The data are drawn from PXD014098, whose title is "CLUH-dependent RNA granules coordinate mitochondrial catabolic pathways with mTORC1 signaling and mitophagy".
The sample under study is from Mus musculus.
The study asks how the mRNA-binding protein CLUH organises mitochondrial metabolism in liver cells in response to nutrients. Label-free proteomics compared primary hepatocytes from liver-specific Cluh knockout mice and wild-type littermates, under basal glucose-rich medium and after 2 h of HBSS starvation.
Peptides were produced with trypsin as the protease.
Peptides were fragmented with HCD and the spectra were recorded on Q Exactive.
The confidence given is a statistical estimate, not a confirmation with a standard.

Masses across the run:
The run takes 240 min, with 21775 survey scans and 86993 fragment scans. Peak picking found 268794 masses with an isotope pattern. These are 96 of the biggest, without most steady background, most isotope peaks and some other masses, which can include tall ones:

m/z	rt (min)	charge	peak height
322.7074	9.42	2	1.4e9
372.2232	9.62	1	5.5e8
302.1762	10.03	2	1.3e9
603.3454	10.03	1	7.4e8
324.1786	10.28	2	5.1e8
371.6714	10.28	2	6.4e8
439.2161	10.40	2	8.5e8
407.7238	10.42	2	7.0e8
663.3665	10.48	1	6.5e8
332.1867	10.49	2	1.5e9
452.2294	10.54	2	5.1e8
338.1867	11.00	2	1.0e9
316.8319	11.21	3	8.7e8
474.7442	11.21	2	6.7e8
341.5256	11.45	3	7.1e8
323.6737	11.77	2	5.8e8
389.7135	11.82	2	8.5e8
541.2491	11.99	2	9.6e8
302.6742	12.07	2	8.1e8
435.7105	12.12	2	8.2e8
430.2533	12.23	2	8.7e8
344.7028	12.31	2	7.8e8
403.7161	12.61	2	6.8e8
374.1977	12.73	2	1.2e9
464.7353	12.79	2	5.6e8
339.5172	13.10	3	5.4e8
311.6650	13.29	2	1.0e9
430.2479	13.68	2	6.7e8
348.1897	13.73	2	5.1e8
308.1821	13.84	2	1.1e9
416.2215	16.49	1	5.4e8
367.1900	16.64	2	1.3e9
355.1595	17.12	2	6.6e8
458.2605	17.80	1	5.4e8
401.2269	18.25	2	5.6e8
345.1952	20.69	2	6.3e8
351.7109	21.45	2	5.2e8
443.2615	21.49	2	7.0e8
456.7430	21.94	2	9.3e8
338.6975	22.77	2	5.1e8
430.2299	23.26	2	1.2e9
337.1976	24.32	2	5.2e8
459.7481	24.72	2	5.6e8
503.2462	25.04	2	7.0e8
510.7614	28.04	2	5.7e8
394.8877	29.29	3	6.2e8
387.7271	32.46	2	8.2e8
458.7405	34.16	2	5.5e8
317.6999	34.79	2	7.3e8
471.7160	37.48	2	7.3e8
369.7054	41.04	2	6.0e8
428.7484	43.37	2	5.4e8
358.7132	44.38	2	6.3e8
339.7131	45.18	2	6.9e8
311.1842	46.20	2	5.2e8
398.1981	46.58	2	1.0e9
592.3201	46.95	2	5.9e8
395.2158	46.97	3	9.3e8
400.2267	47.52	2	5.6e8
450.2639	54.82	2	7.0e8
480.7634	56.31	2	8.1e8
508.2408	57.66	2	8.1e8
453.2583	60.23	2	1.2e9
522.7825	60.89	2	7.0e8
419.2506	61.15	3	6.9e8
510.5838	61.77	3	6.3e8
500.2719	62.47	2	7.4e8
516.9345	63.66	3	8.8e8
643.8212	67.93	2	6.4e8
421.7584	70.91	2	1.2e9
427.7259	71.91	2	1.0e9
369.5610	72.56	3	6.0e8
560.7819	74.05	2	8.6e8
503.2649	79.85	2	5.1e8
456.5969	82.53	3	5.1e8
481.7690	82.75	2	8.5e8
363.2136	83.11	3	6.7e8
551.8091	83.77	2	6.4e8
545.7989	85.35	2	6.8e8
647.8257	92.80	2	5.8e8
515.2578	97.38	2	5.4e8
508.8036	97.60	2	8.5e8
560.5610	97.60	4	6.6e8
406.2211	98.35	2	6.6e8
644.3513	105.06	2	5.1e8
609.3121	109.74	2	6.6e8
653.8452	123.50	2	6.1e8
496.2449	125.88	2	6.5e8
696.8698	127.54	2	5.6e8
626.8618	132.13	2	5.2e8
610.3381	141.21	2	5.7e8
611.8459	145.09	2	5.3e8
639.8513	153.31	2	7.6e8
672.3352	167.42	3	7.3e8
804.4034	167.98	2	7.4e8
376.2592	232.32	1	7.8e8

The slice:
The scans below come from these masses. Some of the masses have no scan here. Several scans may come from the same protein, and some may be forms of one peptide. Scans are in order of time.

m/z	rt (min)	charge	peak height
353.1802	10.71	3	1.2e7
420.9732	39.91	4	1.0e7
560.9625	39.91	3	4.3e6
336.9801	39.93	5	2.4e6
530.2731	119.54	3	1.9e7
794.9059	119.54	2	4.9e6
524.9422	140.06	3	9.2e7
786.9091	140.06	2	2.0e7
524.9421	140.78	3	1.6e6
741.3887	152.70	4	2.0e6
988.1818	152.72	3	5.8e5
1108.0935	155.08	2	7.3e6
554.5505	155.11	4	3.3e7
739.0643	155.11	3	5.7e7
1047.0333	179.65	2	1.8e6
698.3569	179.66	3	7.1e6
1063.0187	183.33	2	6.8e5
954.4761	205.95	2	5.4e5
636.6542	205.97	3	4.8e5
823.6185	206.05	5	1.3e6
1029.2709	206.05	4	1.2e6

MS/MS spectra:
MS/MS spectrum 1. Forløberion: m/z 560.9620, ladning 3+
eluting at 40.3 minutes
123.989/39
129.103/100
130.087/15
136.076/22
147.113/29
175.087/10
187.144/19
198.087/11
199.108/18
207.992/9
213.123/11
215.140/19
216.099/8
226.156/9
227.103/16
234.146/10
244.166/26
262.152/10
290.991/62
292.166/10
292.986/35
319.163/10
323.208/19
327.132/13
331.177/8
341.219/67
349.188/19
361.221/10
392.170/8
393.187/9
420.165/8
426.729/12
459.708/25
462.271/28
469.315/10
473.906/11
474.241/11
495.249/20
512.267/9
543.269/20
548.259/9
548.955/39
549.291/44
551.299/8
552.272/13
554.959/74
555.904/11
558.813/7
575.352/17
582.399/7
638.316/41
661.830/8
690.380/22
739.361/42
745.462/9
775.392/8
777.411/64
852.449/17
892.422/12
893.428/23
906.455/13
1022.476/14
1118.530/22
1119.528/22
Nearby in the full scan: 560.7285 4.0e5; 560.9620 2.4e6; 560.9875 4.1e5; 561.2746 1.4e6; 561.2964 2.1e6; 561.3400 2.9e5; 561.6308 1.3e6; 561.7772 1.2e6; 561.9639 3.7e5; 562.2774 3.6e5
Peaks accounted for:
- 147.113: y1 +K
- 244.166: y2 +P
- 341.219: y3 +P
- 469.315: y4 +K
- 582.399: y5 +L
- 745.462: y6 +Y
- 129.103: y1-H2O
- 130.087: y1-NH3
- 226.156: y2-H2O
- 323.208: y3-H2O
- 420.165: b4-H2O
- 548.259: b5-H2O
- 459.708: b9-H2O++
- 661.830: b12-H2O++
- 554.959: precursor-H2O+++
- 136.076: immonium Y
Candidates, best first:
  EGNHKPGTDYLKPPK, 90%
Source protein: Arginase-1 (Arg1, Q61176)
Likely interfering peptide: GGTESDLTVSR, 2+, precursor 561.28. Ions: b3 216.099, y2 262.152, y3 361.221, y4 462.271, y5 575.352, y6 690.380, y7 777.411, y8 906.455

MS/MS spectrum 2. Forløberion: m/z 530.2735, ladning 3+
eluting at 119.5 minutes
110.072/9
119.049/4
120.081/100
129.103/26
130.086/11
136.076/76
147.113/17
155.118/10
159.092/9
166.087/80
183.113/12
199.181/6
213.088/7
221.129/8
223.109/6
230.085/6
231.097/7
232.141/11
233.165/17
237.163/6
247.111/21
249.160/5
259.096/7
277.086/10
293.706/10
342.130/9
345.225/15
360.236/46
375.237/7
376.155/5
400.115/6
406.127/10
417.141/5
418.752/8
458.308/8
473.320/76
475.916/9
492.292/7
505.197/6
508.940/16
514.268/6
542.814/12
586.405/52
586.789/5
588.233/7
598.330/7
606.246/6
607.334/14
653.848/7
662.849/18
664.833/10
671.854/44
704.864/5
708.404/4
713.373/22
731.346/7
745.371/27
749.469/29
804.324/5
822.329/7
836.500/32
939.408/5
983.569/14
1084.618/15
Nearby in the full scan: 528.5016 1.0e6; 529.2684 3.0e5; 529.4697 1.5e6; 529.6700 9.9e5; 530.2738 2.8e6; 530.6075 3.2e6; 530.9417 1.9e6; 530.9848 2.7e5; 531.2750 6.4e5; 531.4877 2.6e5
Peaks accounted for:
- 147.113: y1 +K
- 360.236: y3 +GR
- 473.320: y4 +L
- 237.163: y4++
- 586.405: y5 +L
- 293.706: y5++
- 749.469: y6 +Y
- 375.237: y6++
- 836.500: y7 +S
- 418.752: y7++
- 983.569: y8 +F
- 492.292: y8++
- 1084.618: y9 +T
- 542.814: y9++
- 607.334: y10++ +E
- 671.854: y11++ +E
- 745.371: y12++ +M[Oxidation]
- 247.111: b2 +VM[Oxidation]
- 376.155: b3 +E
- 505.197: b4 +E
- 606.246: b5 +T
- 129.103: y1-H2O
- 130.086: y1-NH3
- 598.330: y10-H2O++
- 662.849: y11-H2O++
- 713.373: y12-CH4SO++
- 183.113: b2-CH4SO
- 588.233: b5-H2O
- 822.329: b7-H2O
- 939.408: b8-CH4SO
- 508.940: precursor-CH4SO+++
- 213.088: internal-ET-H2O
- 231.097: internal-ET
- 277.086: internal-M[Oxidation]E
- 406.127: internal-M[Oxidation]EE
- 120.081: immonium F
- 136.076: immonium Y
Candidates, best first:
  VM[Oxidation]EETFSYLLGRK, 99%
Source protein: Arginase-1 (Arg1, Q61176)

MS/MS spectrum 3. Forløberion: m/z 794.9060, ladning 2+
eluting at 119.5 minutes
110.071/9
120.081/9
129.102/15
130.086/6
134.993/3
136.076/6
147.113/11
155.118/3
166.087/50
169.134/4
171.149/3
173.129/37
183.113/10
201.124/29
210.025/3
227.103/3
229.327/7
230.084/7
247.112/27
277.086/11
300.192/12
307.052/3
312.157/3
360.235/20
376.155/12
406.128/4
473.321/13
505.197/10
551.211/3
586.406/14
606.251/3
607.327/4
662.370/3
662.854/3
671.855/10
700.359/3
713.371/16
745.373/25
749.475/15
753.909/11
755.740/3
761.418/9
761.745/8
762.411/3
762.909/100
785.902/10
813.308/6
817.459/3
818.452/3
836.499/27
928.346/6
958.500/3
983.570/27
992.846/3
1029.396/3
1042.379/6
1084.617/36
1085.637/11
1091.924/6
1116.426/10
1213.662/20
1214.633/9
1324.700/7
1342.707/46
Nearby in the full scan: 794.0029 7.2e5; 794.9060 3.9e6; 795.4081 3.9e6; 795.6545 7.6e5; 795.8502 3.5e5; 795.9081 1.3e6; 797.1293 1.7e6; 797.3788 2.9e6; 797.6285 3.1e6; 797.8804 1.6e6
The same neutral mass as scan 2, at another charge and at about the same time. Recurring here: that scan's y4, y5, y6, y7, y8, y9, y11++ and y12++.
Peaks accounted for:
- 147.113: y1 +K
- 360.235: y3 +GR
- 473.321: y4 +L
- 586.406: y5 +L
- 749.475: y6 +Y
- 836.499: y7 +S
- 983.570: y8 +F
- 1084.617: y9 +T
- 1213.662: y10 +E
- 1342.707: y11 +E
- 671.855: y11++
- 745.373: y12++ +M[Oxidation]
- 247.112: b2 +VM[Oxidation]
- 376.155: b3 +E
- 505.197: b4 +E
- 606.251: b5 +T
- 129.102: y1-H2O
- 130.086: y1-NH3
- 1324.700: y11-H2O
- 662.854: y11-H2O++
- 713.371: y12-CH4SO++
- 183.113: b2-CH4SO
- 312.157: b3-CH4SO
- 762.909: precursor-CH4SO++
- 785.902: precursor-H2O++
- 277.086: internal-M[Oxidation]E
- 406.128: internal-M[Oxidation]EE
- 120.081: immonium F
- 136.076: immonium Y
Candidates, best first:
  VM[Oxidation]EETFSYLLGRK, 99%
Source protein: Arginase-1 (Arg1, Q61176)

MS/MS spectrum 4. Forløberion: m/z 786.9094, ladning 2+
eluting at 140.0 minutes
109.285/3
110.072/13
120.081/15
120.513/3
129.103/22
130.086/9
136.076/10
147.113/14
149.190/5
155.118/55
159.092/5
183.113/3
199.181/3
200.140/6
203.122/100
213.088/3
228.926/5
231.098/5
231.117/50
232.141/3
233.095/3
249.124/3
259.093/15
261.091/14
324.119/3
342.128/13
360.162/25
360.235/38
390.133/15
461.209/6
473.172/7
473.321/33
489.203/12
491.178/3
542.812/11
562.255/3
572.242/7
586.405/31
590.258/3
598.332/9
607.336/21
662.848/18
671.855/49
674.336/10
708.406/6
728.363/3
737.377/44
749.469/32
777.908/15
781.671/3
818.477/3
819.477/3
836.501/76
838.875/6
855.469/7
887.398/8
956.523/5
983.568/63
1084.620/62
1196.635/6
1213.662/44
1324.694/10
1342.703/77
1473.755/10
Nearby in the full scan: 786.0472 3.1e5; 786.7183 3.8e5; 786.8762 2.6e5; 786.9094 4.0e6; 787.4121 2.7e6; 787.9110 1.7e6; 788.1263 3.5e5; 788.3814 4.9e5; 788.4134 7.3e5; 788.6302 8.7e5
Against scan 3, the neutral mass is about 15.99 Da lighter. The peaks in common include scan 3's y5, y6, y7, y8, y9, y10, y11 and y11++. Shifted by that mass, divided by the ion's charge: scan 3's b2 to 231.117, b3 to 360.162, b4 to 489.203, y12++ to 737.377.
Peaks accounted for:
- 147.113: y1 +K
- 360.235: y3 +GR
- 473.321: y4 +L
- 586.405: y5 +L
- 749.469: y6 +Y
- 836.501: y7 +S
- 983.568: y8 +F
- 1084.620: y9 +T
- 542.812: y9++
- 1213.662: y10 +E
- 607.336: y10++
- 1342.703: y11 +E
- 671.855: y11++
- 1473.755: y12 +M
- 737.377: y12++
- 231.117: b2 +VM
- 360.162: b3 +E
- 489.203: b4 +E
- 129.103: y1-H2O
- 130.086: y1-NH3
- 819.477: y7-NH3
- 1196.635: y10-NH3
- 598.332: y10-H2O++
- 1324.694: y11-H2O
- 662.848: y11-H2O++
- 572.242: b5-H2O
- 203.122: a2
- 461.209: a4
- 777.908: precursor-H2O++
- 213.088: internal-ET-H2O
- 231.098: internal-ET
- 233.095: internal-ME-CO
- 249.124: internal-TF
- 259.093: internal-EE
- 261.091: internal-ME
- 390.133: internal-MEE
- 491.178: internal-MEET
- 120.081: immonium F
- 136.076: immonium Y
Candidates, best first:
  VMEETFSYLLGRK, 99%
Source protein: Arginase-1 (Arg1, Q61176)

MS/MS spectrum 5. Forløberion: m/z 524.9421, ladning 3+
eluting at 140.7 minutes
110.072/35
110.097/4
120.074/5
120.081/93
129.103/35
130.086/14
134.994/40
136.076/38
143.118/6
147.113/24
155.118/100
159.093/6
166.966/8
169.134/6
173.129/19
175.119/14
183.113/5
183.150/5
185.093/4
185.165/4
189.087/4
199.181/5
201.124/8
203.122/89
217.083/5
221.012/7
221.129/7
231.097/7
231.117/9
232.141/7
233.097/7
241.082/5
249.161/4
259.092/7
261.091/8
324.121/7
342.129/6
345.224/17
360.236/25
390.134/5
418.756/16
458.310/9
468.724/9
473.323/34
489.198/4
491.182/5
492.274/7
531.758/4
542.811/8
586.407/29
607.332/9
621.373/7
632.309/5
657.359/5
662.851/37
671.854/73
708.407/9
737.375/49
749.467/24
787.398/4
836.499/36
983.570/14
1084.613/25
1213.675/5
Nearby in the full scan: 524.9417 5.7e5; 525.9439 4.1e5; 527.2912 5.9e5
The same neutral mass as scan 4, in a different charge state. Shared peaks include scan 4's y7, y8, y9, y9++, y10, y10++, y11++ and y12++.
Peaks accounted for:
- 147.113: y1 +K
- 360.236: y3 +GR
- 473.323: y4 +L
- 586.407: y5 +L
- 749.467: y6 +Y
- 836.499: y7 +S
- 418.756: y7++
- 983.570: y8 +F
- 1084.613: y9 +T
- 542.811: y9++
- 1213.675: y10 +E
- 607.332: y10++
- 671.854: y11++ +E
- 737.375: y12++ +M
- 231.117: b2 +VM
- 489.198: b4 +EE
- 129.103: y1-H2O
- 130.086: y1-NH3
- 662.851: y11-H2O++
- 203.122: a2
- 231.097: internal-ET
- 233.097: internal-ME-CO
- 241.082: internal-EE-H2O
- 259.092: internal-EE
- 261.091: internal-ME
- 390.134: internal-MEE
- 491.182: internal-MEET
- 120.081: immonium F
- 136.076: immonium Y
Candidates, best first:
  VMEETFSYLLGRK, 99%
Source protein: Arginase-1 (Arg1, Q61176)

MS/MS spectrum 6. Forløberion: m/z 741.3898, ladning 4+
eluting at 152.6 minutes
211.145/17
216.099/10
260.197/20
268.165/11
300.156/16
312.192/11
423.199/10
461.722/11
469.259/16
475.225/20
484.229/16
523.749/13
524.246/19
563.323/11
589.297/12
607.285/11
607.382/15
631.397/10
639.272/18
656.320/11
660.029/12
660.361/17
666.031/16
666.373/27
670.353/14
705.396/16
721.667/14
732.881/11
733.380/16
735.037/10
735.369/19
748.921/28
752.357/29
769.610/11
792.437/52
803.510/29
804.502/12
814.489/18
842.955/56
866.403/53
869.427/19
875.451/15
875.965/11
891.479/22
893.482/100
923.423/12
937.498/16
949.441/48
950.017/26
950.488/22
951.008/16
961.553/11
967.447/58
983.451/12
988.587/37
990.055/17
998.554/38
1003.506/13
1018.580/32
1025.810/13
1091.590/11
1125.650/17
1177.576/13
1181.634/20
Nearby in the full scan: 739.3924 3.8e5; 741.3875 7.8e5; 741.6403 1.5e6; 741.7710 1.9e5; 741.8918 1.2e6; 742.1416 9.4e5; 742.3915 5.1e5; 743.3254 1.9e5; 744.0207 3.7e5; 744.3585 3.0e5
Peaks accounted for:
- 260.197: y2 +LK
- 607.382: y5 +SFL
- 803.510: y7 +PV
- 988.587: y9 +GQ
- 1125.650: y10 +H
- 563.323: y10++
- 705.396: y13++ +GNL
- 748.921: y14++ +S
- 792.437: y15++ +S
- 842.955: y16++ +T
- 893.482: y17++ +T
- 950.017: y18++ +L
- 998.554: y19++ +P
- 666.031: y19+++
- 423.199: b4
- 524.246: b5 +T
- 639.272: b6 +D
- 752.357: b7 +I
- 866.403: b8 +N
- 967.447: b9 +T
- 484.229: b9++
- 1177.576: b11 +PL
- 589.297: b11++
- 949.441: b9-H2O
- 475.225: b9-H2O++
- 523.749: b10-H2O++
- 211.145: internal-PL
- 216.099: internal-NT
- 312.192: internal-TPL
Candidates, best first:
  VDAHTDINTPLTTSSGNLHGQPVSFLLK, 99%
Source protein: Arginase-1 (Arg1, Q61176)

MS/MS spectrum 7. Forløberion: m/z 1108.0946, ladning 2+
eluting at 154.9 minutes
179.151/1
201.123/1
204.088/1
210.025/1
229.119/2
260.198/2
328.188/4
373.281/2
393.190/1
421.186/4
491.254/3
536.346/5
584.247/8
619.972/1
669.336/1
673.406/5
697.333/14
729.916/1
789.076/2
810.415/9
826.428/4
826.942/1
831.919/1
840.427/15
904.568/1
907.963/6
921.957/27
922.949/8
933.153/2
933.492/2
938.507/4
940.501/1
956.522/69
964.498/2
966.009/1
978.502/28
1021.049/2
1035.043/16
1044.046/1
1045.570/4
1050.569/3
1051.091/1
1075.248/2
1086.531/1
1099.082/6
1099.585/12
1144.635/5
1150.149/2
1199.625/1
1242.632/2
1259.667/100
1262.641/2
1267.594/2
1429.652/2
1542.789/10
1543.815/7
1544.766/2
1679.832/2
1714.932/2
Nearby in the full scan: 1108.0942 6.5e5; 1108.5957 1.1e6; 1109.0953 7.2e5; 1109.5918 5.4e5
Peaks accounted for:
- 260.198: y2 +IK
- 373.281: y3 +I
- 536.346: y4 +Y
- 673.406: y5 +H
- 956.522: y8 +PGE
- 229.119: b2 +DI
- 328.188: b3 +V
- 491.254: b4 +Y
- 1045.570: b9
- 1144.635: b10 +V
- 1259.667: b11 +D
- 1542.789: b14 +PGE
- 1679.832: b15 +H
- 840.427: b15++
- 921.957: b16++ +Y
- 978.502: b17++ +I
- 1035.043: b18++ +I
- 938.507: y8-H2O
- 1242.632: b11-NH3
- 831.919: b15-NH3++
- 201.123: a2
- 1099.082: precursor-H2O++
- 1099.585: precursor-NH3++
- 421.186: internal-PGEH
- 584.247: internal-PGEHY
- 697.333: internal-PGEHYI
Candidates, best first:
  DIVYIGLRDVDPGEHYIIK, 99%
Source protein: Arginase-1 (Arg1, Q61176)

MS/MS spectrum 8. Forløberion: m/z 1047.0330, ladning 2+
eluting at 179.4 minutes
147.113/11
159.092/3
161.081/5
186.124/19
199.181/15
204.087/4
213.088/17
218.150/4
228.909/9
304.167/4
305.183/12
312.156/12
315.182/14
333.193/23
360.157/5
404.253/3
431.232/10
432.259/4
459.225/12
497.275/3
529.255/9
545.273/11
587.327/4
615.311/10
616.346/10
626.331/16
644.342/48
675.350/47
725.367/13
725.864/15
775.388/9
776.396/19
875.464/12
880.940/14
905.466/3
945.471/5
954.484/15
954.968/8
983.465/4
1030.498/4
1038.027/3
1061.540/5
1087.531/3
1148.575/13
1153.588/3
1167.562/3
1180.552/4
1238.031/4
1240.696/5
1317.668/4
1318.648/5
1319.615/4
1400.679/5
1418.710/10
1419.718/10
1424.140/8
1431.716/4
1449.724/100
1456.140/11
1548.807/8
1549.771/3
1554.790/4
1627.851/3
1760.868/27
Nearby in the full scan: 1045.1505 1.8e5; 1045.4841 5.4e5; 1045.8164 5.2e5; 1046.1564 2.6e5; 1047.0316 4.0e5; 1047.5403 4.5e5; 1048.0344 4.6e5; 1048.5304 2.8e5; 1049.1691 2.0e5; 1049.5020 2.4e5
Peaks accounted for:
- 147.113: y1 +K
- 218.150: y2 +A
- 305.183: y3 +S
- 675.350: y6 +PC[Carbamidomethyl]I
- 776.396: y7 +T
- 875.464: y8 +V
- 1061.540: y9 +W
- 1148.575: y10 +S
- 1449.724: y13 +PGF
- 725.367: y13++
- 1548.807: y14 +V
- 1760.868: y16 +PD
- 880.940: y16++
- 954.484: y17++ +F
- 186.124: b2 +GK
- 333.193: b3 +F
- 545.273: b5 +PD
- 644.342: b6 +V
- 945.471: b9 +PGF
- 1317.668: b12 +SWV
- 1418.710: b13 +T
- 1431.716: y13-H2O
- 315.182: b3-H2O
- 626.331: b6-H2O
- 616.346: a6
- 1038.027: precursor-H2O++
- 213.088: internal-PD
- 312.156: internal-PDV
- 360.157: internal-FPD
- 459.225: internal-FPDV
- 159.092: immonium W
- 725.864: y13++ isotope
- 1419.718: b13 isotope
Candidates, best first:
  GKFPDVPGFSWVTPC[Carbamidomethyl]ISAK, 99%
Source protein: Arginase-1 (Arg1, Q61176)

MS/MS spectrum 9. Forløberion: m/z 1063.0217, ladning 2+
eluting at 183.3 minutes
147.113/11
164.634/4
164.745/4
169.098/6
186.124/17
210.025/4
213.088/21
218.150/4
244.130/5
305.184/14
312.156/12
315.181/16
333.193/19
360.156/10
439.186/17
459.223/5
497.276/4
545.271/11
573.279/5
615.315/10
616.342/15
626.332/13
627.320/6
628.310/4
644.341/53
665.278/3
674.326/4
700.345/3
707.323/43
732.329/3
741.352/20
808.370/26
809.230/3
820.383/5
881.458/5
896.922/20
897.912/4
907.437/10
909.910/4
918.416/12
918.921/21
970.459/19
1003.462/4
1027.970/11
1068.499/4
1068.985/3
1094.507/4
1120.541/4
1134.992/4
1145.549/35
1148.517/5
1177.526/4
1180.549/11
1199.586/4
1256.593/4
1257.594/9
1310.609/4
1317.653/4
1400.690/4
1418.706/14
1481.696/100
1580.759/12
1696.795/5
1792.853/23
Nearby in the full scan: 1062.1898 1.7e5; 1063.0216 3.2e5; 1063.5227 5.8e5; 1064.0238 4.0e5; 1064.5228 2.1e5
Peaks accounted for: no assignments
Candidates, best first: none found

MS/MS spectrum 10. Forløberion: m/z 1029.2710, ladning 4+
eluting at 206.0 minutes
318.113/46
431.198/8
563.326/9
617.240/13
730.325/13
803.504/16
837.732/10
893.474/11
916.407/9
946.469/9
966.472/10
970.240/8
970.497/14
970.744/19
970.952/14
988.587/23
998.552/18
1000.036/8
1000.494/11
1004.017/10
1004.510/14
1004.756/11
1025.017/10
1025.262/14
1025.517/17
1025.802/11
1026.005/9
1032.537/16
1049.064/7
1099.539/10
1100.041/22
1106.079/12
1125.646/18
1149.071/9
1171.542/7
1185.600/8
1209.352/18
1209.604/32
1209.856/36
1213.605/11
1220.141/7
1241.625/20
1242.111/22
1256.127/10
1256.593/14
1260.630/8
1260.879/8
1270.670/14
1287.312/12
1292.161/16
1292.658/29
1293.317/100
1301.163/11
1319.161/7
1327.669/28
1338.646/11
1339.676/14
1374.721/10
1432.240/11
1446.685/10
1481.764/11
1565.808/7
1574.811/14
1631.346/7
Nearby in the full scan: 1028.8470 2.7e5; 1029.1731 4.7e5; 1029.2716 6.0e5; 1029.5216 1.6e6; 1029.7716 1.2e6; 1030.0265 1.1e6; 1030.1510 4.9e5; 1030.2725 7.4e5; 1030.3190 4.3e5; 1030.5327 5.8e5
Peaks accounted for: no assignments
Candidates, best first: no confident match

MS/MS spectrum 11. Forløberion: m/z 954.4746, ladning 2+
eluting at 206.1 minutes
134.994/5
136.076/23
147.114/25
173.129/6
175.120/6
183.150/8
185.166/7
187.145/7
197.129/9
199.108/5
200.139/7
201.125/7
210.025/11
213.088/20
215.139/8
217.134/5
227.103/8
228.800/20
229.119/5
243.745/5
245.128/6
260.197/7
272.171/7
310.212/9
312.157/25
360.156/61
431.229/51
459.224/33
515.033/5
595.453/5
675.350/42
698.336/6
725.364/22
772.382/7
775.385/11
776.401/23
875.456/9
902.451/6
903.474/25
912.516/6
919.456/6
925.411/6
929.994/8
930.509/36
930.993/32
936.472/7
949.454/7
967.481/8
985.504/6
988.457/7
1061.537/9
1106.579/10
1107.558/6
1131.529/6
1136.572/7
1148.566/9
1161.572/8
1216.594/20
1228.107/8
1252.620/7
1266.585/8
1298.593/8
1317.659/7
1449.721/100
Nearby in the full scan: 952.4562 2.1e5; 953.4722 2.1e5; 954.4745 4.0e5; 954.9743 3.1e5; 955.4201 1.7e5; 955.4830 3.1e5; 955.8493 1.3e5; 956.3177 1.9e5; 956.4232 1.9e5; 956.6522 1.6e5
Compared with scan 8, this peptide measures about 185.12 Da lighter. The peaks in common include that scan's y1, y6, y7, y8, y9, y10, y13 and y13++. Shifted by that mass: scan 8's b5 to 360.156 (b3 here), b6 to 459.224 (b4 here).
Peaks accounted for:
- 147.114: y1 +K
- 675.350: y6
- 776.401: y7 +T
- 875.456: y8 +V
- 1061.537: y9 +W
- 1148.566: y10 +S
- 1449.721: y13 +PGF
- 725.364: y13++
- 245.128: b2 +FP
- 360.156: b3 +D
- 459.224: b4 +V
- 200.139: y2-H2O
- 201.125: y2-NH3
- 1131.529: y10-NH3
- 217.134: a2
- 431.229: a4
- 312.157: internal-PDV
Candidates, best first:
  FPDVPGFSWVTPC[Carbamidomethyl]ISAK, 99%
Source protein: Arginase-1 (Arg1, Q61176)

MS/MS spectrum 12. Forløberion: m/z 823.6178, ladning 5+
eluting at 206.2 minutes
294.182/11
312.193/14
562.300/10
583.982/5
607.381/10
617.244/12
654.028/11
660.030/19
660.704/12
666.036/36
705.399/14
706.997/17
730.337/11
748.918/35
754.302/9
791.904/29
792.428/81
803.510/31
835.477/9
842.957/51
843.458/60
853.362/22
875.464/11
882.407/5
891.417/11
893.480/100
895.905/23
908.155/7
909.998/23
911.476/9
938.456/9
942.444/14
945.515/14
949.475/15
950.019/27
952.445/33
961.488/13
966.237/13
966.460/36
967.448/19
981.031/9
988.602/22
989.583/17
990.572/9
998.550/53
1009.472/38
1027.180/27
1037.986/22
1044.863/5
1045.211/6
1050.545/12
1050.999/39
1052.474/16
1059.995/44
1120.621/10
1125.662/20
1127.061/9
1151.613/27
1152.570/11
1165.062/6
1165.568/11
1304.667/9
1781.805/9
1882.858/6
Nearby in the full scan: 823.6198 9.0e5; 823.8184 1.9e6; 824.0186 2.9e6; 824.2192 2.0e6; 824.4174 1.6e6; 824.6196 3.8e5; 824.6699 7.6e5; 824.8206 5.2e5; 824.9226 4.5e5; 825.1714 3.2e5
Peaks accounted for: no assignments
Candidates, best first: no reliable match

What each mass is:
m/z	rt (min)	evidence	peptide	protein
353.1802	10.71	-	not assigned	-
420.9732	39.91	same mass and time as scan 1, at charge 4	EGNHKPGTDYLKPPK	Arg1
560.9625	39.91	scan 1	EGNHKPGTDYLKPPK	Arg1
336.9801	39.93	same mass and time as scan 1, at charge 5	EGNHKPGTDYLKPPK	Arg1
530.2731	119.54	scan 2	VM[Oxidation]EETFSYLLGRK	Arg1
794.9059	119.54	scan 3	VM[Oxidation]EETFSYLLGRK	Arg1
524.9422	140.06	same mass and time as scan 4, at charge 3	VMEETFSYLLGRK	Arg1
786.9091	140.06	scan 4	VMEETFSYLLGRK	Arg1
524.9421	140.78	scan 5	VMEETFSYLLGRK	Arg1
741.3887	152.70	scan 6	VDAHTDINTPLTTSSGNLHGQPVSFLLK	Arg1
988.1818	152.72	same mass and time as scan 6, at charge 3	VDAHTDINTPLTTSSGNLHGQPVSFLLK	Arg1
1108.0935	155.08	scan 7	DIVYIGLRDVDPGEHYIIK	Arg1
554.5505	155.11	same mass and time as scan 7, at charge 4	DIVYIGLRDVDPGEHYIIK	Arg1
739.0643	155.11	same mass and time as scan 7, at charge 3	DIVYIGLRDVDPGEHYIIK	Arg1
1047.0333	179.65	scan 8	GKFPDVPGFSWVTPC[Carbamidomethyl]ISAK	Arg1
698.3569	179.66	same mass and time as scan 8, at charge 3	GKFPDVPGFSWVTPC[Carbamidomethyl]ISAK	Arg1
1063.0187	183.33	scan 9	not assigned	-
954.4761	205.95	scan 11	FPDVPGFSWVTPC[Carbamidomethyl]ISAK	Arg1
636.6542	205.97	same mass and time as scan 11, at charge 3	FPDVPGFSWVTPC[Carbamidomethyl]ISAK	Arg1
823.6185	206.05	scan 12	not assigned	-
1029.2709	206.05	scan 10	not assigned	-

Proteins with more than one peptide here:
- Scans 1, 2, 3, 4, 5, 6, 7, 8 and 11: 6 peptides of Arginase-1 (Arg1, Q61176). These scans cover residues 123-150, 154-191, 211-223 and 309-323 of its 323 residues.